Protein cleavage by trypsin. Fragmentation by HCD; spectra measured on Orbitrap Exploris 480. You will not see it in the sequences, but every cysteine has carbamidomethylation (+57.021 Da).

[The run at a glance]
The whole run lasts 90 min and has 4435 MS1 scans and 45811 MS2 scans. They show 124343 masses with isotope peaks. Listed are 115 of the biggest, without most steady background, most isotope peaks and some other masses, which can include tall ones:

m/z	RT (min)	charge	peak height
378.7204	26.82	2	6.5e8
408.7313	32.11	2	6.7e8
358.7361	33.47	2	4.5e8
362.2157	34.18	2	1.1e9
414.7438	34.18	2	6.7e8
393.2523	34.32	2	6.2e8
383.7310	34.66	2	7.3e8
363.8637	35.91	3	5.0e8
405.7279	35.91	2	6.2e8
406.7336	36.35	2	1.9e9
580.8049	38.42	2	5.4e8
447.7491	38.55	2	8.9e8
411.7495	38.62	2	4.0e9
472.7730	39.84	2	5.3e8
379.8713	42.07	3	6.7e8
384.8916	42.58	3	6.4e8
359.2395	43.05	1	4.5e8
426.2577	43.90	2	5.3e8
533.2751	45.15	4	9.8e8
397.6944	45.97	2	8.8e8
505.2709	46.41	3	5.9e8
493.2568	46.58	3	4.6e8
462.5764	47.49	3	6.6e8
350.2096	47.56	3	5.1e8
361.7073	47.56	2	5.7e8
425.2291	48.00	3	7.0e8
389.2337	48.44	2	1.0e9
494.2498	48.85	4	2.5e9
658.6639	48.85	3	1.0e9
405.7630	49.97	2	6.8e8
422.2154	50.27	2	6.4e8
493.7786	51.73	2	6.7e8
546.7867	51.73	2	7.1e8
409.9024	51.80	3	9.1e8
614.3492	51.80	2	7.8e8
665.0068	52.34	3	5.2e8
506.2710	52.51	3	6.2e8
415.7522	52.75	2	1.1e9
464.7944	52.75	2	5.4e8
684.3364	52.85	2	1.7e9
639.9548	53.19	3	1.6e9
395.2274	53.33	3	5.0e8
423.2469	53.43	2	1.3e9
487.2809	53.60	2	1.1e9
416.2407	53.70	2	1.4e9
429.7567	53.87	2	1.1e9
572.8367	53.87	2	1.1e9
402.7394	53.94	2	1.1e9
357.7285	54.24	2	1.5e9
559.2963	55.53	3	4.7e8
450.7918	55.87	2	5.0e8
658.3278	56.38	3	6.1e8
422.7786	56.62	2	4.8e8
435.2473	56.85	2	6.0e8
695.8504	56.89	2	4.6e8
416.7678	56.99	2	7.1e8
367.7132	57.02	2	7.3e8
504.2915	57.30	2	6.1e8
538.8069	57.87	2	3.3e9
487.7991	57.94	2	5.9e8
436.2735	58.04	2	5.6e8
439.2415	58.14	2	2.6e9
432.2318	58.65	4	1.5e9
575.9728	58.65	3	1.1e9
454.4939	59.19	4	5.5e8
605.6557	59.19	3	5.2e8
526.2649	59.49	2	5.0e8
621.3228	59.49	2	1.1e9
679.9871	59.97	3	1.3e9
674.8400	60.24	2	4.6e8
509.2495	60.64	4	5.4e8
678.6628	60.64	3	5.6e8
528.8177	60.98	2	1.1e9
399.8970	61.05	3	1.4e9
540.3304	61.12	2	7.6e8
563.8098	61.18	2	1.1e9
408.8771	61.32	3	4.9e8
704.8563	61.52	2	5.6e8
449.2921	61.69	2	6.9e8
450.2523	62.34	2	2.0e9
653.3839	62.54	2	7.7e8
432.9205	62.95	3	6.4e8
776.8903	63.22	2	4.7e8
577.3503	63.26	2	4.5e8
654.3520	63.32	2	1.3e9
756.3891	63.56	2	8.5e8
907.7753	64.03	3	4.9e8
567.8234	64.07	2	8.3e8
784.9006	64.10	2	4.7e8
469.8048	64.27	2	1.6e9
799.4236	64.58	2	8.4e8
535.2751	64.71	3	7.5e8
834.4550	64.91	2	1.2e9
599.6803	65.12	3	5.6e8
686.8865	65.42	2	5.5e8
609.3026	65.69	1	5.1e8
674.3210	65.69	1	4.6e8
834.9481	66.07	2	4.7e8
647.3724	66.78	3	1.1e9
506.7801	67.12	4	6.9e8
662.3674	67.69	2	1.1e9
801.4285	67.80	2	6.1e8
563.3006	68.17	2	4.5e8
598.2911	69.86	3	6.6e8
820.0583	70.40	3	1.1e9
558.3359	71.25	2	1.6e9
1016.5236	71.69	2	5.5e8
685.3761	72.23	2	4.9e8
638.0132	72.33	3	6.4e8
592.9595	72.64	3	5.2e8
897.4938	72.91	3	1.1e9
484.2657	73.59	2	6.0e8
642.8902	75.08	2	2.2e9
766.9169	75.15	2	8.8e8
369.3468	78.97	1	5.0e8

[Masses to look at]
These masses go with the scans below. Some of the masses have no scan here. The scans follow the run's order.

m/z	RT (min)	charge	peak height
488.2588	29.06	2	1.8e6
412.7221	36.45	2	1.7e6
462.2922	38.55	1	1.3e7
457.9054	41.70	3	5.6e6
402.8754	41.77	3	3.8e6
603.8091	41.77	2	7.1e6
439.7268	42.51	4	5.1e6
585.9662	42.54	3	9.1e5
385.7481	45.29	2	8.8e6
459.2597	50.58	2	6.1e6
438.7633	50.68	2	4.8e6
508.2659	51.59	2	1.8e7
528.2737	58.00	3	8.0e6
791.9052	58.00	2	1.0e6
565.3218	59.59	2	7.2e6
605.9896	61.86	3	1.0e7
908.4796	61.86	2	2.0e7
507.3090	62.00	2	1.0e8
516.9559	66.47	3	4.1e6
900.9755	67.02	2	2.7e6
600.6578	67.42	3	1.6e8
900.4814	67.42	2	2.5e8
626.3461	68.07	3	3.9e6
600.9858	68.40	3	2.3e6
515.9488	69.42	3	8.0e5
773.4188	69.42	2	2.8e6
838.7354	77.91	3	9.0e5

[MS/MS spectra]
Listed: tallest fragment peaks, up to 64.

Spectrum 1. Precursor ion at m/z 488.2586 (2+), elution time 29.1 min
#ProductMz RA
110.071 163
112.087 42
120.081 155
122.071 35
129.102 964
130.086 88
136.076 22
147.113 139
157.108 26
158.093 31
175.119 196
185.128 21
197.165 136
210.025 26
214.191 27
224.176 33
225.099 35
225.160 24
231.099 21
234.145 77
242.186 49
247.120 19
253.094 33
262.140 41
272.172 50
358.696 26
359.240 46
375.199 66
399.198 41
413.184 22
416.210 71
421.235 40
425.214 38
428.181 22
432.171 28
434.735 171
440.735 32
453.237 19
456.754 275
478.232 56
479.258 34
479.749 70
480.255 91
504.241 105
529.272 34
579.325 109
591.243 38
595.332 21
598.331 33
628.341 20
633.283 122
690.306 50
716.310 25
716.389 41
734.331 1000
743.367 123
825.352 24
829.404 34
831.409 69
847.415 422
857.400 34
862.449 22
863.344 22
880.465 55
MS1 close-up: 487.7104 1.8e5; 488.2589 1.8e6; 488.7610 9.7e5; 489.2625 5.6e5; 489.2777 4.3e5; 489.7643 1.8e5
Possible peptides:
  KITEEAER [99%]
Fragment ions: imm. R-NH3 = 112.087, y1-H2O = 157.108, y1-NH3 = 158.093, y1 = 175.119, a2 = 214.191, b2-H2O = 224.176, b2-NH3 = 225.160, b2 = 242.186, y3 = 375.199, precursor-H2O^2 = 479.258, precursor-NH3^2 = 479.749, y4 = 504.241, y5 = 633.283, y6 = 734.331, y7-H2O = 829.404, y7 = 847.415

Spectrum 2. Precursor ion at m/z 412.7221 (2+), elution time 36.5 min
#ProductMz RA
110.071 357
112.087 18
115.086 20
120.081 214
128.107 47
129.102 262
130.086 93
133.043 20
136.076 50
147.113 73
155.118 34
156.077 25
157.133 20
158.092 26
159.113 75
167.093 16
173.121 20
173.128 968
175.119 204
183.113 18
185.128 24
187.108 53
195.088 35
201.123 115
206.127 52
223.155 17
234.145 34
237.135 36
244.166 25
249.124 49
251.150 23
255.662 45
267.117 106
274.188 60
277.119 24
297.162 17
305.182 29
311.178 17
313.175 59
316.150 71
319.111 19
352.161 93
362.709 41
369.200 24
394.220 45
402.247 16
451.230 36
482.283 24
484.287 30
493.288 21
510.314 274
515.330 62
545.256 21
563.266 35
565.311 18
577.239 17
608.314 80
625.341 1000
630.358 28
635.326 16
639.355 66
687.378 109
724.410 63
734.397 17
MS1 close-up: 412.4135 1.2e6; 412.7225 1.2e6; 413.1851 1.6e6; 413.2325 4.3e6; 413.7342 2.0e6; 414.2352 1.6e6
Possible peptides:
  HGDIGLGR [99%]
Fragment ions: imm. H = 110.071, imm. R-NH3 = 112.087, y1-NH3 = 158.092, a2 = 167.093, y1 = 175.119, b2 = 195.088, y4 = 402.247, y5 = 515.330, y6 = 630.358, y7 = 687.378

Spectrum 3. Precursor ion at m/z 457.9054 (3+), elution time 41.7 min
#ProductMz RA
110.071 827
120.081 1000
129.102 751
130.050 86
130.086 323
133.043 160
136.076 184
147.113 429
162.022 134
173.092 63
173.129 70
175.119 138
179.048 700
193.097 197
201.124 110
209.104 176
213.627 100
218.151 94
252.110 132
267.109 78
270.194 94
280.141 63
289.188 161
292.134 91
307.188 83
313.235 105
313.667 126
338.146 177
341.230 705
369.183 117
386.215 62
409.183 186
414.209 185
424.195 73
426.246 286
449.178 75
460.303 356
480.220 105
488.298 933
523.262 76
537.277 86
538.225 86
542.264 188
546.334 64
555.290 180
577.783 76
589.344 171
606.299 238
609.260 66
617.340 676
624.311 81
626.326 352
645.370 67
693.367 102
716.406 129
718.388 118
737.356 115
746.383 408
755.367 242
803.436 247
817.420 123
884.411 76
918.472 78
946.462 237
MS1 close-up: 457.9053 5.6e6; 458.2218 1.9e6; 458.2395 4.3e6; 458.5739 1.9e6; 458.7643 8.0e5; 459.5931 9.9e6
Possible peptides:
  RIAFEEAEHAAK [99%]
Fragment ions: imm. H = 110.071, imm. F = 120.081, y1-H2O = 129.102, y1-NH3 = 130.086, y1 = 147.113, y2-NH3 = 201.124, int(HA) = 209.104, y4^2 = 213.627, y2 = 218.151, int(EH) = 267.109, b2 = 270.194, int(HAA) = 280.141, y3 = 289.188, a3 = 313.235, y6^2 = 313.667, int(AEH) = 338.146, b3 = 341.230, y7-H2O^2 = 369.183, int(AEHA) = 409.183, y4 = 426.246, a4 = 460.303, b4 = 488.298, y5-H2O = 537.277, b9^2 = 542.264, y5 = 555.290, b10^2 = 577.783, a5 = 589.344, b5 = 617.340, y6 = 626.326, a6 = 718.388, y7-H2O = 737.356, b6 = 746.383, y7 = 755.367, b7 = 817.420, y8 = 884.411, a8 = 918.472, b8 = 946.462

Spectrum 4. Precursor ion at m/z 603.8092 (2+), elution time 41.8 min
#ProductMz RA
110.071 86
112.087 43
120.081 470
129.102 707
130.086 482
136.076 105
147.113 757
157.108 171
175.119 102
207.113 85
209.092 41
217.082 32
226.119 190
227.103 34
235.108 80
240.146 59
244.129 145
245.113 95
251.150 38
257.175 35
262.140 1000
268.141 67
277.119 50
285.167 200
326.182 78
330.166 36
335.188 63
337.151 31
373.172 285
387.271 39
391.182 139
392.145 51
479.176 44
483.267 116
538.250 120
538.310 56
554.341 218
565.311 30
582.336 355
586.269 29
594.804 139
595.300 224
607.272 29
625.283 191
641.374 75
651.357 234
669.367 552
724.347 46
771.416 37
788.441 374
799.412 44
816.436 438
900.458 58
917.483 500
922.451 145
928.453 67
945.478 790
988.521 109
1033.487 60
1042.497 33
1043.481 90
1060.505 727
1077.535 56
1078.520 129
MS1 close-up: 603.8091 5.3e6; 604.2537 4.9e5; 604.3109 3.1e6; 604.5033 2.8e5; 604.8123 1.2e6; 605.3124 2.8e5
Possible peptides:
  RQPTVSFEDK [99%]
Fragment ions: imm. R-NH3 = 112.087, imm. F = 120.081, y1-H2O = 129.102, y1-NH3 = 130.086, y1 = 147.113, int(SF-CO) = 207.113, int(QP) = 226.119, int(SF) = 235.108, y2-H2O = 244.129, y2-NH3 = 245.113, y2 = 262.140, b2-NH3 = 268.141, int(FE) = 277.119, b2 = 285.167, b6-H2O^2 = 326.182, b6^2 = 335.188, y3-H2O = 373.172, y3 = 391.182, int(FED) = 392.145, int(SFED) = 479.176, b4 = 483.267, y4 = 538.250, a5 = 554.341, b5-NH3 = 565.311, b5 = 582.336, precursor-H2O^2 = 594.804, precursor-NH3^2 = 595.300, y5-H2O = 607.272, y5 = 625.283, a6 = 641.374, b6-H2O = 651.357, b6 = 669.367, y6 = 724.347, a7 = 788.441, b7-NH3 = 799.412, b7 = 816.436, a8 = 917.483, y8 = 922.451, b8-NH3 = 928.453, b8 = 945.478, y9-NH3 = 1033.487, b9-H2O = 1042.497, b9-NH3 = 1043.481, b9 = 1060.505

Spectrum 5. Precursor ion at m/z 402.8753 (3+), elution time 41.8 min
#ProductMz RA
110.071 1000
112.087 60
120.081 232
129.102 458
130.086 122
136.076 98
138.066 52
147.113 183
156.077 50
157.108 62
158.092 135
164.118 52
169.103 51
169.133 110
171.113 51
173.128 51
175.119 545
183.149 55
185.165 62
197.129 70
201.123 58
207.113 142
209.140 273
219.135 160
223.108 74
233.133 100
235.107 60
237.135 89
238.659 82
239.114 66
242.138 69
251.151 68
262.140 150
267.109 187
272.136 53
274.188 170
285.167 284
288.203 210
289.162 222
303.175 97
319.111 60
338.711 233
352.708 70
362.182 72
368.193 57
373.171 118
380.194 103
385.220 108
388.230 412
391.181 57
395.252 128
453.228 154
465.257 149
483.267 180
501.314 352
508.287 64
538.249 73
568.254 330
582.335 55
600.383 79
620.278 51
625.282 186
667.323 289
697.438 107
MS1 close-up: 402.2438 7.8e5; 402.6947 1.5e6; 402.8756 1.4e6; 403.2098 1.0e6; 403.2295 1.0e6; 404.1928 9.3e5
Same neutral mass as scan 4, at another charge and at about the same time. Recurring here: scan 4's b2, b4, b5, y1, y2, y3, y4 and y5.
Possible peptides:
  RQPTVSFEDK [99%]
Fragment ions: imm. R-NH3 = 112.087, imm. F = 120.081, y1-H2O = 129.102, y1-NH3 = 130.086, y1 = 147.113, b4-H2O^2 = 233.133, b4^2 = 242.138, y2 = 262.140, b2 = 285.167, y3-H2O = 373.171, y3 = 391.181, b4-H2O = 465.257, b4 = 483.267, y4 = 538.249, b5 = 582.335, y5 = 625.282

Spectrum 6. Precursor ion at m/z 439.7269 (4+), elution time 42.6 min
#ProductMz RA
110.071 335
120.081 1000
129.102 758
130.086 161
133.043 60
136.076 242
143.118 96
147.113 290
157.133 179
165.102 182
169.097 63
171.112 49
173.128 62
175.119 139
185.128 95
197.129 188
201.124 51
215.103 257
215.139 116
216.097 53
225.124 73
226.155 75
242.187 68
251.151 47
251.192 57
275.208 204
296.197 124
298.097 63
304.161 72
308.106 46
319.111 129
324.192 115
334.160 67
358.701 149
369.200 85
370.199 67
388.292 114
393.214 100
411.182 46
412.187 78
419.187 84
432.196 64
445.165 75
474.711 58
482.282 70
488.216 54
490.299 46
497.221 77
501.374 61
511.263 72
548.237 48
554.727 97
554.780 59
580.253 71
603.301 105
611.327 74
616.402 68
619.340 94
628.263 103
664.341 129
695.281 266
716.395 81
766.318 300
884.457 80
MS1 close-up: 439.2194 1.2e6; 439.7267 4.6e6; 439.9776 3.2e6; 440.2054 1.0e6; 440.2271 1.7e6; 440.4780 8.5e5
Possible peptides:
  FCHIHQSTEDLIKK [99%]
Fragment ions: imm. H = 110.071, imm. F = 120.081, y1-H2O = 129.102, y1-NH3 = 130.086, imm. C(cam) = 133.043, y1 = 147.113, y4^2 = 251.192, y2 = 275.208, b2 = 308.106, y3 = 388.292, int(CHI) = 411.182, b6^2 = 412.187, b3 = 445.165, b8-H2O^2 = 497.221, y4 = 501.374, int(CHIH) = 548.237, y5 = 616.402, b10^2 = 628.263

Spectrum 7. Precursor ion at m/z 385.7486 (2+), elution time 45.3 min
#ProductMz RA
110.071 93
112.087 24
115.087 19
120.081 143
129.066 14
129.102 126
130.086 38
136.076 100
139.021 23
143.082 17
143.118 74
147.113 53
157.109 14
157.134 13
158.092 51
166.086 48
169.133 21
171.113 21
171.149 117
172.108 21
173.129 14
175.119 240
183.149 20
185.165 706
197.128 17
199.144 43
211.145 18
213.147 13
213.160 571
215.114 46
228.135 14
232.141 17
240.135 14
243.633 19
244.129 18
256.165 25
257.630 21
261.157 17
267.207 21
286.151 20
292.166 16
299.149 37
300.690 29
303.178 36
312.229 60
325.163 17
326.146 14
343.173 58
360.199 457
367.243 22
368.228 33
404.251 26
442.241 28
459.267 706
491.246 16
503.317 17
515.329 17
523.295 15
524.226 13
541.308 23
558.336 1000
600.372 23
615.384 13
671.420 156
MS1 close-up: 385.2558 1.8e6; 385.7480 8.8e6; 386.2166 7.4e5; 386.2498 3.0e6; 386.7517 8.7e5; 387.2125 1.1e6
Possible peptides:
  VLVVGAGR [99%]
Fragment ions: imm. R-NH3 = 112.087, int(GA) = 129.066, y1-H2O = 157.109, y1-NH3 = 158.092, int(VV-CO) = 171.149, y1 = 175.119, a2 = 185.165, int(VV) = 199.144, b2 = 213.160, y2-NH3 = 215.114, int(VGA) = 228.135, y2 = 232.141, int(VVG) = 256.165, y3-NH3 = 286.151, y3 = 303.178, b3 = 312.229, y4-NH3 = 343.173, y4 = 360.199, y5-NH3 = 442.241, y5 = 459.267, y6-NH3 = 541.308, y6 = 558.336, y7 = 671.420

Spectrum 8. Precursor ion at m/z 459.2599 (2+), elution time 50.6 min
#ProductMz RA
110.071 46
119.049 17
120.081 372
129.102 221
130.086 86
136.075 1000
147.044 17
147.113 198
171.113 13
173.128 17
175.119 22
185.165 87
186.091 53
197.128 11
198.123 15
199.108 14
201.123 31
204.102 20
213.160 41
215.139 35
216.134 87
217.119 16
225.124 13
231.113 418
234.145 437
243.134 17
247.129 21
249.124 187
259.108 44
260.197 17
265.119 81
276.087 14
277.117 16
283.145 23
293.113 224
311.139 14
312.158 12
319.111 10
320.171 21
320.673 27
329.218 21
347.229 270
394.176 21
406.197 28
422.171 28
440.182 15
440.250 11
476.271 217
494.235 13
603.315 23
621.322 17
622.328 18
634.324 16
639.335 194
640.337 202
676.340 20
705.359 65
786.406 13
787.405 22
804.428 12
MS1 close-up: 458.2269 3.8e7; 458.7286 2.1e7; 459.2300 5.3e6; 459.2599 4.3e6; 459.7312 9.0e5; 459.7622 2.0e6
Possible peptides:
  LVAGMGEIK [85%]
  something else [15%]
Fragment ions: y1-H2O = 129.102, y1-NH3 = 130.086, y1 = 147.113, a2 = 185.165, b2 = 213.160, y2 = 260.197, y6 = 634.324, y7 = 705.359, y8-NH3 = 787.405, y8 = 804.428

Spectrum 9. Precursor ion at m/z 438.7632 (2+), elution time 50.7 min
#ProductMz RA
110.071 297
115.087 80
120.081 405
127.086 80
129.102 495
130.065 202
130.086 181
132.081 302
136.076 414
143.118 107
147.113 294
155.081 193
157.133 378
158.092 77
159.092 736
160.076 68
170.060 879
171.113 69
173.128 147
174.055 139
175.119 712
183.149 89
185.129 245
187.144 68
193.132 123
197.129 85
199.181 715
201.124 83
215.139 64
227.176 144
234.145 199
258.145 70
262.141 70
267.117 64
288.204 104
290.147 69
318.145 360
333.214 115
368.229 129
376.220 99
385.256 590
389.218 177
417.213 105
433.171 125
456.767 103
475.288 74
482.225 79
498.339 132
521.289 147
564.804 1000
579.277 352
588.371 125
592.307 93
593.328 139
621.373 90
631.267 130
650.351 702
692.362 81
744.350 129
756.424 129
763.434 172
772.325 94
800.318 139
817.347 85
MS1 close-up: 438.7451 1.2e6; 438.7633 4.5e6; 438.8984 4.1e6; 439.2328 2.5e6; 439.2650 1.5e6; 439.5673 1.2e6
Possible peptides:
  LLGPYVSK [99%]
Fragment ions: y1-H2O = 129.102, y1-NH3 = 130.086, imm. Y = 136.076, y1 = 147.113, a2 = 199.181, b2 = 227.176, y2 = 234.145, int(GPY) = 318.145, y3 = 333.214, int(GPYV) = 417.213, y5 = 593.328, y6 = 650.351, y7 = 763.434

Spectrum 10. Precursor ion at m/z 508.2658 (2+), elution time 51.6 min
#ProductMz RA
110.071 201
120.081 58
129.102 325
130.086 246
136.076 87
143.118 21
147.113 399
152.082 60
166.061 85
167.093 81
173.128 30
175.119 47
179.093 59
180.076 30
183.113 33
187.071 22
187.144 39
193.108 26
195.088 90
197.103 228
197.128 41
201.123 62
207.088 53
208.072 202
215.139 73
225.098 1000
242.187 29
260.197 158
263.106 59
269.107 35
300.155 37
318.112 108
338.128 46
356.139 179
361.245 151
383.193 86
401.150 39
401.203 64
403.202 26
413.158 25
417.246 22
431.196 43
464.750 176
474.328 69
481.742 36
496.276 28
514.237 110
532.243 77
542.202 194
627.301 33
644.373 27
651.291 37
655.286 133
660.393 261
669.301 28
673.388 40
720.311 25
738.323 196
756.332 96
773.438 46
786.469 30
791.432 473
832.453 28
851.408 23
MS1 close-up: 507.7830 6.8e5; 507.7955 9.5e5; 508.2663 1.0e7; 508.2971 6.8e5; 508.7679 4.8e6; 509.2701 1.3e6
Possible peptides:
  SHMGEITIK [99%]
Fragment ions: imm. H = 110.071, y1-H2O = 129.102, y1-NH3 = 130.086, y1 = 147.113, int(GE) = 187.071, int(IT-CO) = 187.144, a2 = 197.103, int(IT-H2O) = 197.128, int(IT) = 215.139, b2 = 225.098, y2-H2O = 242.187, y2 = 260.197, int(HM) = 269.107, int(GEI) = 300.155, int(MGE) = 318.112, b3-H2O = 338.128, b3 = 356.139, y3 = 361.245, int(GEIT) = 401.203, b4 = 413.158, int(MGEI) = 431.196, y8^2 = 464.750, y4 = 474.328, b5 = 542.202, b6 = 655.286, y6 = 660.393, b7-H2O = 738.323, b7 = 756.332, y7 = 791.432, b8-H2O = 851.408

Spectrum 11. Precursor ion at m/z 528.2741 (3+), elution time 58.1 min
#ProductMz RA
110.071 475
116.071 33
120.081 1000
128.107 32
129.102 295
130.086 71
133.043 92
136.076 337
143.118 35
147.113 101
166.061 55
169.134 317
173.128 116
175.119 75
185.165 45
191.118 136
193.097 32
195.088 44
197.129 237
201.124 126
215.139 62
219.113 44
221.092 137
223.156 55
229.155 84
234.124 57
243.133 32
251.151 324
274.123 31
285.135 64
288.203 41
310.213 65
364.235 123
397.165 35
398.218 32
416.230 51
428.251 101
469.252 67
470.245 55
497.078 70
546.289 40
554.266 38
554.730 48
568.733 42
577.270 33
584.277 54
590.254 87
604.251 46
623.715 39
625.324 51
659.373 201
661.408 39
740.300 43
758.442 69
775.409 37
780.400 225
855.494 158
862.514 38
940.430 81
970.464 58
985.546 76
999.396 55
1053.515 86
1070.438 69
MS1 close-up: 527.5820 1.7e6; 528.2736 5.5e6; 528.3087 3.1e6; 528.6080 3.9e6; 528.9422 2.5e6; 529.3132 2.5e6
Possible peptides:
  YGLPVLCPVDHQGK [99%]
Fragment ions: imm. H = 110.071, y1-H2O = 129.102, y1-NH3 = 130.086, imm. C(cam) = 133.043, imm. Y = 136.076, y1 = 147.113, a2 = 193.097, b2 = 221.092, int(LPV) = 310.213, y4 = 469.252, int(PVLC) = 470.245, int(PVDHQ) = 577.270, y5 = 584.277, y11^2 = 625.324, y7 = 780.400, y8 = 940.430, y9 = 1053.515

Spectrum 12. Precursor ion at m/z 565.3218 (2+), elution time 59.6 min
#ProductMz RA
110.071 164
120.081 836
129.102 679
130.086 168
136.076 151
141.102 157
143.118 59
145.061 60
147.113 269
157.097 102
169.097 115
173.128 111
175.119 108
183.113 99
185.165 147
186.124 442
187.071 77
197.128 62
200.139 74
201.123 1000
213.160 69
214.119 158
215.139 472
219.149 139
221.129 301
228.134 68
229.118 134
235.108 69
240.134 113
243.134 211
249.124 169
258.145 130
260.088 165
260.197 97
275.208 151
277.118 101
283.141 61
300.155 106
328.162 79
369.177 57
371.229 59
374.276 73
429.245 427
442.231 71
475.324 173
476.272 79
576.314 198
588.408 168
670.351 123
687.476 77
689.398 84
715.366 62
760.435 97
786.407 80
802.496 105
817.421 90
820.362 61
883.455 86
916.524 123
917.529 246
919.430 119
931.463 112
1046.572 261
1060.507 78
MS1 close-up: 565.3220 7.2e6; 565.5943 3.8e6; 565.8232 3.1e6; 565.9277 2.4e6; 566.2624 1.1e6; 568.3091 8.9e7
Possible peptides:
  NVNLIFPGQK [99%]
Fragment ions: imm. F = 120.081, y1-H2O = 129.102, y1-NH3 = 130.086, y1 = 147.113, a2 = 186.124, b2 = 214.119, y2-NH3 = 258.145, int(PGQ) = 283.141, b3 = 328.162, y4 = 429.245, y5 = 576.314, y6 = 689.398, y8 = 916.524

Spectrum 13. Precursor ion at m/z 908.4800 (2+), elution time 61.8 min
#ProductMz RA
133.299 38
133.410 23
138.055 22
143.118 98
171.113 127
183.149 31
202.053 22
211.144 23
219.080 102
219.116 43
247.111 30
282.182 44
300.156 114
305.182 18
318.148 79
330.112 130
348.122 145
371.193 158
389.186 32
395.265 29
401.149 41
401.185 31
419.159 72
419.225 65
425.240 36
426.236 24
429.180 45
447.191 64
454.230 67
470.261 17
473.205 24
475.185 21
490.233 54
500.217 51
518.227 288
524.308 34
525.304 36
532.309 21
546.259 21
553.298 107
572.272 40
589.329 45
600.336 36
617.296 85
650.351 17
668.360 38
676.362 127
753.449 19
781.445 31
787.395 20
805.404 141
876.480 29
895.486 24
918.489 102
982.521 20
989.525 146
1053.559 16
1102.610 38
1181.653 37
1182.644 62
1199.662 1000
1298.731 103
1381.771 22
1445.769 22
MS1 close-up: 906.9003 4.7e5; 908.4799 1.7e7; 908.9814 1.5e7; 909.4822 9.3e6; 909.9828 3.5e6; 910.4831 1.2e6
Possible peptides:
  AVEAM[Oxidation]VPIAIESGINSAK [99%]
Fragment ions: a2 = 143.118, b2 = 171.113, int(PI-CO) = 183.149, int(PI) = 211.144, int(AM[Oxidation]) = 219.080, int(M[Oxidation]V-CO) = 219.116, int(M[Oxidation]V) = 247.111, int(PIA) = 282.182, b3 = 300.156, y3 = 305.182, int(AM[Oxidation]V) = 318.148, int(EAM[Oxidation]-H2O) = 330.112, int(EAM[Oxidation]) = 348.122, b4 = 371.193, int(PIAI) = 395.265, y4 = 419.225, int(VEAM[Oxidation]) = 447.191, b5-CH4SO = 454.230, a5 = 490.233, b5-H2O = 500.217, b5 = 518.227, int(PIAIE) = 524.308, y5 = 532.309, b6-CH4SO = 553.298, y6 = 589.329, y12^2 = 600.336, b6 = 617.296, b7-CH4SO = 650.351, y7 = 676.362, y8-H2O = 787.395, y8 = 805.404, precursor-CH4SO^2 = 876.480, y9 = 918.489, y10 = 989.525, y11 = 1102.610, y12-H2O = 1181.653, y12-NH3 = 1182.644, y12 = 1199.662, y13 = 1298.731, y14-CH4SO = 1381.771, y14 = 1445.769

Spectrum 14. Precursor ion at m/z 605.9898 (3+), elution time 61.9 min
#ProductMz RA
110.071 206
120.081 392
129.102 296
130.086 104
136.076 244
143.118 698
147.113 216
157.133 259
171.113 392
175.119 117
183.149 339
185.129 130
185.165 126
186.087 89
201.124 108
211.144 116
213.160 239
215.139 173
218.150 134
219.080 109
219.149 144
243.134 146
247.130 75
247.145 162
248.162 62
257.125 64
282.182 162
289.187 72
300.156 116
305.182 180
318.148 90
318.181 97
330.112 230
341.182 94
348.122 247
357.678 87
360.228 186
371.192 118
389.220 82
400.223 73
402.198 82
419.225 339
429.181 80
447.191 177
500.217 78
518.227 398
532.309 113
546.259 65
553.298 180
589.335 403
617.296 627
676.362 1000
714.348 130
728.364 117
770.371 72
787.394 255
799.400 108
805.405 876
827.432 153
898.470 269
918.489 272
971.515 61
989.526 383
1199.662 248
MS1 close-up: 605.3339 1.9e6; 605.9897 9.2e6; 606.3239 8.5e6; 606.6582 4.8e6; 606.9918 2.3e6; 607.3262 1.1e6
Same neutral mass as scan 13, at another charge and at about the same time. Recurring here: that scan's y4, y5, y6, y7, y8, y9, y10 and y12.
Possible peptides:
  AVEAM[Oxidation]VPIAIESGINSAK [99%]
Fragment ions: y1-H2O = 129.102, y1-NH3 = 130.086, a2 = 143.118, y1 = 147.113, int(IA-CO) = 157.133, b2 = 171.113, int(PI-CO) = 183.149, int(IA) = 185.129, y2-NH3 = 201.124, int(PI) = 211.144, int(IE-CO) = 215.139, y2 = 218.150, int(AM[Oxidation]) = 219.080, int(IE) = 243.134, int(PIA) = 282.182, b3 = 300.156, y3 = 305.182, int(AM[Oxidation]V) = 318.148, int(EAM[Oxidation]-H2O) = 330.112, int(EAM[Oxidation]) = 348.122, b4 = 371.192, y4-NH3 = 402.198, y4 = 419.225, int(VEAM[Oxidation]) = 447.191, b5-H2O = 500.217, b5 = 518.227, y5 = 532.309, b6-CH4SO = 553.298, y6 = 589.335, b6 = 617.296, y7 = 676.362, b7 = 714.348, y8-H2O = 787.394, y8 = 805.405, b8 = 827.432, b9 = 898.470, y9 = 918.489, y10-H2O = 971.515, y10 = 989.526, y12 = 1199.662

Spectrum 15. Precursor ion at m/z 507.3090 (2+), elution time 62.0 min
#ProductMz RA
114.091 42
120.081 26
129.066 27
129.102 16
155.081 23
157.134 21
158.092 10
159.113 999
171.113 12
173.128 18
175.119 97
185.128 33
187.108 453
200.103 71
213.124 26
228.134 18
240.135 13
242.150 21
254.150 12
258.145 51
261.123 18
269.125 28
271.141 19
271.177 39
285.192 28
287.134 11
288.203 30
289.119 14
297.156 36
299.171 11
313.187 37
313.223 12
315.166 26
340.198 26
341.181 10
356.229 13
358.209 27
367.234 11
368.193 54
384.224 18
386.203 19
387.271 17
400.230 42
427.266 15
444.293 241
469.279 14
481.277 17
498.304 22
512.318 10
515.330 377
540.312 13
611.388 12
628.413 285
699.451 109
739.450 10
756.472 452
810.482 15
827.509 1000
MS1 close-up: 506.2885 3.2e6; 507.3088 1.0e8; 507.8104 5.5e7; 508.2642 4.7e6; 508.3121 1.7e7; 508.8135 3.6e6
Possible peptides:
  EKQILNLR [85%]
  something else [15%]
Fragment ions: y1-NH3 = 158.092, y1 = 175.119, b2-H2O = 240.135, b2 = 258.145, y2-NH3 = 271.177, y2 = 288.203, a3 = 358.209, b3-H2O = 368.193, b3 = 386.203, int(QILN) = 469.279, b4-H2O = 481.277, precursor-H2O^2 = 498.304, y4 = 515.330, y5-NH3 = 611.388, y5 = 628.413, y6-NH3 = 739.450, y6 = 756.472

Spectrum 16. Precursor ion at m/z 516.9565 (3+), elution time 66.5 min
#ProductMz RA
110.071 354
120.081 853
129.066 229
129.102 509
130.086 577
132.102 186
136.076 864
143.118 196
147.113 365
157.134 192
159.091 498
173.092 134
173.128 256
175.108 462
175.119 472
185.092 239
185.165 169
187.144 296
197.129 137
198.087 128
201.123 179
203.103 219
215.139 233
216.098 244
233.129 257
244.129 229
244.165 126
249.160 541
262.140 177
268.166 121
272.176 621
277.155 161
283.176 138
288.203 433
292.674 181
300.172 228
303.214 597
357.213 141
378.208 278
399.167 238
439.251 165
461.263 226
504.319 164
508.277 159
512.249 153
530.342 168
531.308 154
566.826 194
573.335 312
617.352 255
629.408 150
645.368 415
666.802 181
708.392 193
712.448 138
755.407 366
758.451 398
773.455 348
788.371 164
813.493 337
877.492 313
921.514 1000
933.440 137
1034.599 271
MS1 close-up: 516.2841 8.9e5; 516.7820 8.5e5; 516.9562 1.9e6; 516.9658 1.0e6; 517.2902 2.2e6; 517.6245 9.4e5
Possible peptides:
  AGSLWIYLNIDKR [99%]
Fragment ions: b2 = 129.066, imm. Y = 136.076, imm. W = 159.091, y1 = 175.119, b3-H2O = 198.087, b3 = 216.098, y2 = 303.214, int(IDK) = 357.213, y7^2 = 461.263, y5 = 645.368, y6 = 758.451, y7 = 921.514, y8 = 1034.599

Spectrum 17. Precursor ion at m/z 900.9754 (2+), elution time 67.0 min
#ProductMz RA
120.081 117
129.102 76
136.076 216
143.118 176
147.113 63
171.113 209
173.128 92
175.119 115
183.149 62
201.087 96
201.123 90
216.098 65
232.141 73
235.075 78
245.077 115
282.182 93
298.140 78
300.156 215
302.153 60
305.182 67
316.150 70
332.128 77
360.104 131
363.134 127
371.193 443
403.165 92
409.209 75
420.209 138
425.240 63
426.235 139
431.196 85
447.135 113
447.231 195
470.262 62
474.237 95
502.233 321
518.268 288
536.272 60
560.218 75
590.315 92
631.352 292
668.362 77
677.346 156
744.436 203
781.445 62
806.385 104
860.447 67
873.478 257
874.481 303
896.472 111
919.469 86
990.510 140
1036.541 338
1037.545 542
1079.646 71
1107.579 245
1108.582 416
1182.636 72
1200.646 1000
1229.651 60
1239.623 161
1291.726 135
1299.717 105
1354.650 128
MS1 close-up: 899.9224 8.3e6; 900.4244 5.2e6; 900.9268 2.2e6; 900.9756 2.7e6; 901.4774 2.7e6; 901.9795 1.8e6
Compared with scan 13, this peptide measures about 15.01 Da lighter. Recurring here: that scan's b2, b3, b4 and y3.
Possible peptides:
  AVEAMVPIAIESGIN[Deamidated]SAK [98%]
Fragment ions: y1-H2O = 129.102, a2 = 143.118, y1 = 147.113, b2 = 171.113, y2-NH3 = 201.123, int(PIA) = 282.182, int(IN[Deamidated]S-H2O) = 298.140, b3 = 300.156, int(AMV) = 302.153, y3 = 305.182, int(IN[Deamidated]S) = 316.150, int(EAM) = 332.128, b4 = 371.193, y4 = 420.209, int(VEAM) = 431.196, a5 = 474.237, b5 = 502.233, y6 = 590.315, y7 = 677.346, y8 = 806.385, y9 = 919.469, y10 = 990.510, y12-H2O = 1182.636, y12 = 1200.646, y13 = 1299.717

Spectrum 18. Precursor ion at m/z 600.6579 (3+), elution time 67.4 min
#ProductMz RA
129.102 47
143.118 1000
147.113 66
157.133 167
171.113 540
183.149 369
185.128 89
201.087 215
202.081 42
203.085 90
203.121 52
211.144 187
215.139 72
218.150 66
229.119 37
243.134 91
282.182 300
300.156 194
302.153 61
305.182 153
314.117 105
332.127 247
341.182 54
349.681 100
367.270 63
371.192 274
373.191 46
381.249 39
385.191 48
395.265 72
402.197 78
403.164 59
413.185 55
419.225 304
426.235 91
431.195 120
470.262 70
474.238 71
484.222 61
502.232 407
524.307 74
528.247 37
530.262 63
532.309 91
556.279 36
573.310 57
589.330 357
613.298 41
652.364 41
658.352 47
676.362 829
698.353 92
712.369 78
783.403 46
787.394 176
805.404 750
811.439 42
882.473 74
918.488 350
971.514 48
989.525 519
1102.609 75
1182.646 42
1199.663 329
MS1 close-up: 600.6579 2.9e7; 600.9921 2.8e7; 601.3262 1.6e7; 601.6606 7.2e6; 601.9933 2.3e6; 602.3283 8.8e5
Compared with scan 17, the neutral mass is about 0.98 Da lighter. Recurring here: that scan's b2, b3, b4, b5, y1 and y3. Moved by the same mass: that scan's y4 to 419.225, y6 to 589.330, y7 to 676.362, y8 to 805.404, y9 to 918.488.
Possible peptides:
  AVEAMVPIAIESGINSAK [99%]
Fragment ions: y1-H2O = 129.102, a2 = 143.118, y1 = 147.113, int(IA-CO) = 157.133, b2 = 171.113, int(PI-CO) = 183.149, int(IA) = 185.128, int(EA) = 201.087, int(NS) = 202.081, int(AM) = 203.085, int(PI) = 211.144, int(IE-CO) = 215.139, y2 = 218.150, int(VE) = 229.119, int(IE) = 243.134, int(PIA) = 282.182, b3 = 300.156, int(AMV) = 302.153, y3 = 305.182, int(EAM-H2O) = 314.117, int(EAM) = 332.127, b4 = 371.192, int(VPIA) = 381.249, int(PIAI) = 395.265, y4-NH3 = 402.197, y4 = 419.225, int(VEAM) = 431.195, a5 = 474.238, b5-H2O = 484.222, b5 = 502.232, int(PIAIE) = 524.307, y5 = 532.309, y6 = 589.330, y7-H2O = 658.352, y7 = 676.362, b7 = 698.353, y8-H2O = 787.394, y8 = 805.404, b8 = 811.439, b9 = 882.473, y9 = 918.488, y10-H2O = 971.514, y10 = 989.525, y11 = 1102.609, y12-NH3 = 1182.646, y12 = 1199.663

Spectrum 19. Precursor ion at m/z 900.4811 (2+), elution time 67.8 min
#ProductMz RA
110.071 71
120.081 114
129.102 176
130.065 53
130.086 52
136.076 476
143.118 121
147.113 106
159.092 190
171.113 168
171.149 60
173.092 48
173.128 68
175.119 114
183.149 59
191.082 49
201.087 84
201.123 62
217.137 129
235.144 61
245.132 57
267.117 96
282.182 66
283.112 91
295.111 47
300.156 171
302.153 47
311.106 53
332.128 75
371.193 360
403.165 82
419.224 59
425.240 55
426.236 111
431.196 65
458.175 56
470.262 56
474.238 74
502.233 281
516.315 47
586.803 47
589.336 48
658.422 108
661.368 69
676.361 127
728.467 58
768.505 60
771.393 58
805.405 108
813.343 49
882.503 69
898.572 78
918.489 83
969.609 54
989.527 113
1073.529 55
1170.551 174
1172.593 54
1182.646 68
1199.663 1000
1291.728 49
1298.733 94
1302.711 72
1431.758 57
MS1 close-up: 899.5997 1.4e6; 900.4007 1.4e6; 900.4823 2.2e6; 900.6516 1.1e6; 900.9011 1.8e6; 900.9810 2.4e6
Same neutral mass as scan 18, in a different charge state and at about the same time. The peaks in common include scan 18's y1, y4, y6, y7, y8, y9, y10 and y12.
Possible peptides:
  AVEAMVPIAIESGINSAK [99%]
Fragment ions: y1-H2O = 129.102, y1-NH3 = 130.086, a2 = 143.118, y1 = 147.113, b2 = 171.113, int(EA-CO) = 173.092, int(EA) = 201.087, y2-NH3 = 201.123, int(PIA) = 282.182, b3 = 300.156, int(AMV) = 302.153, int(EAM) = 332.128, b4 = 371.193, y4 = 419.224, int(VEAM) = 431.196, a5 = 474.238, b5 = 502.233, y6 = 589.336, y7 = 676.361, y8 = 805.405, y9 = 918.489, y10 = 989.527, y12-NH3 = 1182.646, y12 = 1199.663, y13 = 1298.733

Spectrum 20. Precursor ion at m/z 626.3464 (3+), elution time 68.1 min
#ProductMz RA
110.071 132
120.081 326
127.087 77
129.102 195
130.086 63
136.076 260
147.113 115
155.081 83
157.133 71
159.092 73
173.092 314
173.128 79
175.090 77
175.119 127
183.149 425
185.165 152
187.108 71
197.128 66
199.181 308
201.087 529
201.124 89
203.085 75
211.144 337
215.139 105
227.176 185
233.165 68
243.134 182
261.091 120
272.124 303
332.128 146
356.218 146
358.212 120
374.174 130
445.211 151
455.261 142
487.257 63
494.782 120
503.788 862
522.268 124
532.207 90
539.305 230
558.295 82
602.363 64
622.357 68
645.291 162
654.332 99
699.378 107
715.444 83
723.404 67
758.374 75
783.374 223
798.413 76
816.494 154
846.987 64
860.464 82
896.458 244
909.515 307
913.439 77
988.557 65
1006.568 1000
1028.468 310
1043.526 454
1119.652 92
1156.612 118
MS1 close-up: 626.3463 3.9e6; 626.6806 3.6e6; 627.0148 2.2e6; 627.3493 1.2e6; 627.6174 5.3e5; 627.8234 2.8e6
Possible peptides:
  AEAMEIIIPPLSQVTHK [99%]
Fragment ions: imm. H = 110.071, y1-H2O = 129.102, y1-NH3 = 130.086, y1 = 147.113, a2 = 173.092, b2 = 201.087, b3 = 272.124, int(EAM) = 332.128, int(EII) = 356.218, int(MEI) = 374.174, int(AMEI) = 445.211, y8^2 = 455.261, int(MEII) = 487.257, y9-H2O^2 = 494.782, y9^2 = 503.788, b5 = 532.207, int(PPLSQV) = 622.357, b6 = 645.291, y6 = 699.378, b7 = 758.374, y8 = 909.515, y9-H2O = 988.557, y9 = 1006.568, y10 = 1119.652

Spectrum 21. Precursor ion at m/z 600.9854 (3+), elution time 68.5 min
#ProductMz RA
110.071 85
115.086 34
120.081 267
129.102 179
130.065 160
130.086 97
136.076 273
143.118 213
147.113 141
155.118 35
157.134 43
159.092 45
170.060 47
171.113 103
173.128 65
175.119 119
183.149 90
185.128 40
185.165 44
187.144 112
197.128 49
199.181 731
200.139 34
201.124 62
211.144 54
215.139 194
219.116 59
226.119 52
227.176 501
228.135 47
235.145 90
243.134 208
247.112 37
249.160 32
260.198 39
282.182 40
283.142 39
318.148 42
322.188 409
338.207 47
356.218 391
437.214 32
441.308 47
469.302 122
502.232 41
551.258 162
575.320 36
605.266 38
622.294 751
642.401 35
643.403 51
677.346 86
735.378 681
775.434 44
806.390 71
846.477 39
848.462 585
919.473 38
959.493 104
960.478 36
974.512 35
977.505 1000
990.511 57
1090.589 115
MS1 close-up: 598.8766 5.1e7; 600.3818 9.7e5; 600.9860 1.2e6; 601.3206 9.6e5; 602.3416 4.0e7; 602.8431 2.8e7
Same neutral mass as scan 17, at another charge. Shared peaks include scan 17's b2, b5, y1, y7, y8, y9 and y10.
Possible peptides:
  AVEAMVPIAIESGIN[Deamidated]SAK [75%]
  something else [25%]
Fragment ions: y1-H2O = 129.102, y1-NH3 = 130.086, a2 = 143.118, y1 = 147.113, b2 = 171.113, y2-H2O = 200.139, y2-NH3 = 201.124, b5 = 502.232, y7 = 677.346, y8 = 806.390, y9 = 919.473, y10 = 990.511

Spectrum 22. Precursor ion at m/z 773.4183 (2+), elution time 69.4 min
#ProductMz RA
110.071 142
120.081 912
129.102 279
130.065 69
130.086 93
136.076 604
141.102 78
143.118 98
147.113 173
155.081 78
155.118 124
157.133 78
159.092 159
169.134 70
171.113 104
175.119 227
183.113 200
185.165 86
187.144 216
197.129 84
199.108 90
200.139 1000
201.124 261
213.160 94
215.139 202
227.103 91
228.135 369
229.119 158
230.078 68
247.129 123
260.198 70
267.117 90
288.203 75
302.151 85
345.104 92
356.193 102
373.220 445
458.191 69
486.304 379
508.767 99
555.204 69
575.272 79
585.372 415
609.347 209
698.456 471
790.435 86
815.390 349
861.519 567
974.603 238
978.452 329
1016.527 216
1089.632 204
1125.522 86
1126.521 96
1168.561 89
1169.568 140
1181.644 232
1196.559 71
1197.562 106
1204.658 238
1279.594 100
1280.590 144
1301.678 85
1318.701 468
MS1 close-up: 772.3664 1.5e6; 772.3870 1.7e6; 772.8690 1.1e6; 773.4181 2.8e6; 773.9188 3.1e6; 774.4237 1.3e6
Possible peptides:
  NLNDDLYIVLPTR [99%]
Fragment ions: imm. Y = 136.076, int(PT-CO) = 171.113, y1 = 175.119, int(IV-CO) = 185.165, int(PT) = 199.108, a2 = 200.139, int(DL-CO) = 201.124, int(IV) = 213.160, b2 = 228.135, int(DL) = 229.119, int(ND) = 230.078, int(NDD) = 345.104, y3-NH3 = 356.193, y3 = 373.220, int(LNDD) = 458.191, y4 = 486.304, b5-NH3 = 555.204, y5 = 585.372, y6 = 698.456, y7 = 861.519, y8 = 974.603, y9 = 1089.632, y10 = 1204.658, y11-NH3 = 1301.678, y11 = 1318.701

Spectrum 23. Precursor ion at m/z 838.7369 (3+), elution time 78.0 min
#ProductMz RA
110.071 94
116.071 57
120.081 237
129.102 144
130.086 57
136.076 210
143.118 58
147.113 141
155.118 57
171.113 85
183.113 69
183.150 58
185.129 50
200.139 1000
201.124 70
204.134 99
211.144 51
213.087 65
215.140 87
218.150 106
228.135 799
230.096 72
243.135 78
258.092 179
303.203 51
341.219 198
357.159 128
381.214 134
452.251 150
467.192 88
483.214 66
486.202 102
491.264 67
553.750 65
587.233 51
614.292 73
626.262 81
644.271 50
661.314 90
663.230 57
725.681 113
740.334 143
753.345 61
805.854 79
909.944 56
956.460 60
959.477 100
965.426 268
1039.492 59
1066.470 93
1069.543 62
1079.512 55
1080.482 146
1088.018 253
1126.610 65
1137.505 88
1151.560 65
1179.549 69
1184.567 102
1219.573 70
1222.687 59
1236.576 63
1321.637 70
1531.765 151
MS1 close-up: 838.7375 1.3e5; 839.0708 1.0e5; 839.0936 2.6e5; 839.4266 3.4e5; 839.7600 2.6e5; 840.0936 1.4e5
Possible peptides:
  IEQGWFGFDVVVATPDMMGMVGK [99%]
Fragment ions: imm. F = 120.081, y1-H2O = 129.102, y1-NH3 = 130.086, y1 = 147.113, y2 = 204.134, a2 = 215.140, b2 = 243.135, y3 = 303.203, int(FGFD) = 467.192, y9^2 = 483.214, y5 = 491.264, b5 = 614.292, int(PDMMGM) = 663.230, y7 = 753.345, y9 = 965.426, y10 = 1066.470, b9 = 1080.482, y11 = 1137.505, b10 = 1179.549, y12 = 1236.576, b14-H2O = 1531.765
Probably co-isolated: NIIPCVEGTPIHDIMEMIAYAK/3 at m/z 839.09, with y2 = 218.150, b2 = 228.135, b3 = 341.219, y3 = 381.214, y4 = 452.251, y8 = 956.460, y9 = 1069.543, y10 = 1184.567

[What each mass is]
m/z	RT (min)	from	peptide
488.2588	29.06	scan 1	KITEEAER
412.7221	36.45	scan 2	HGDIGLGR
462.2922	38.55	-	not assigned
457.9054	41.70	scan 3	RIAFEEAEHAAK
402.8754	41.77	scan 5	RQPTVSFEDK
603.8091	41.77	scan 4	RQPTVSFEDK
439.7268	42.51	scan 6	FCHIHQSTEDLIKK
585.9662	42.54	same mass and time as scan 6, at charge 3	FCHIHQSTEDLIKK
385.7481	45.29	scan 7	VLVVGAGR
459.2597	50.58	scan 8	LVAGMGEIK
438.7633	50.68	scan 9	LLGPYVSK
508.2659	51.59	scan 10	SHMGEITIK
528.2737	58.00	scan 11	YGLPVLCPVDHQGK
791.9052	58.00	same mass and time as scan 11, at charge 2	YGLPVLCPVDHQGK
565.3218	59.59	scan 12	NVNLIFPGQK
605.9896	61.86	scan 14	AVEAM[Oxidation]VPIAIESGINSAK
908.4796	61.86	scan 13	AVEAM[Oxidation]VPIAIESGINSAK
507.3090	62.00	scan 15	EKQILNLR
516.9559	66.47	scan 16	AGSLWIYLNIDKR
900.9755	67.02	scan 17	AVEAMVPIAIESGIN[Deamidated]SAK
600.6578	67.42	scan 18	AVEAMVPIAIESGINSAK
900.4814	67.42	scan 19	AVEAMVPIAIESGINSAK
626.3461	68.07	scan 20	AEAMEIIIPPLSQVTHK
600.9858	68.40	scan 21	AVEAMVPIAIESGIN[Deamidated]SAK (uncertain)
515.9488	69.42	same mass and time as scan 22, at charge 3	NLNDDLYIVLPTR
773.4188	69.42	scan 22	NLNDDLYIVLPTR
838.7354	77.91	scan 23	IEQGWFGFDVVVATPDMMGMVGK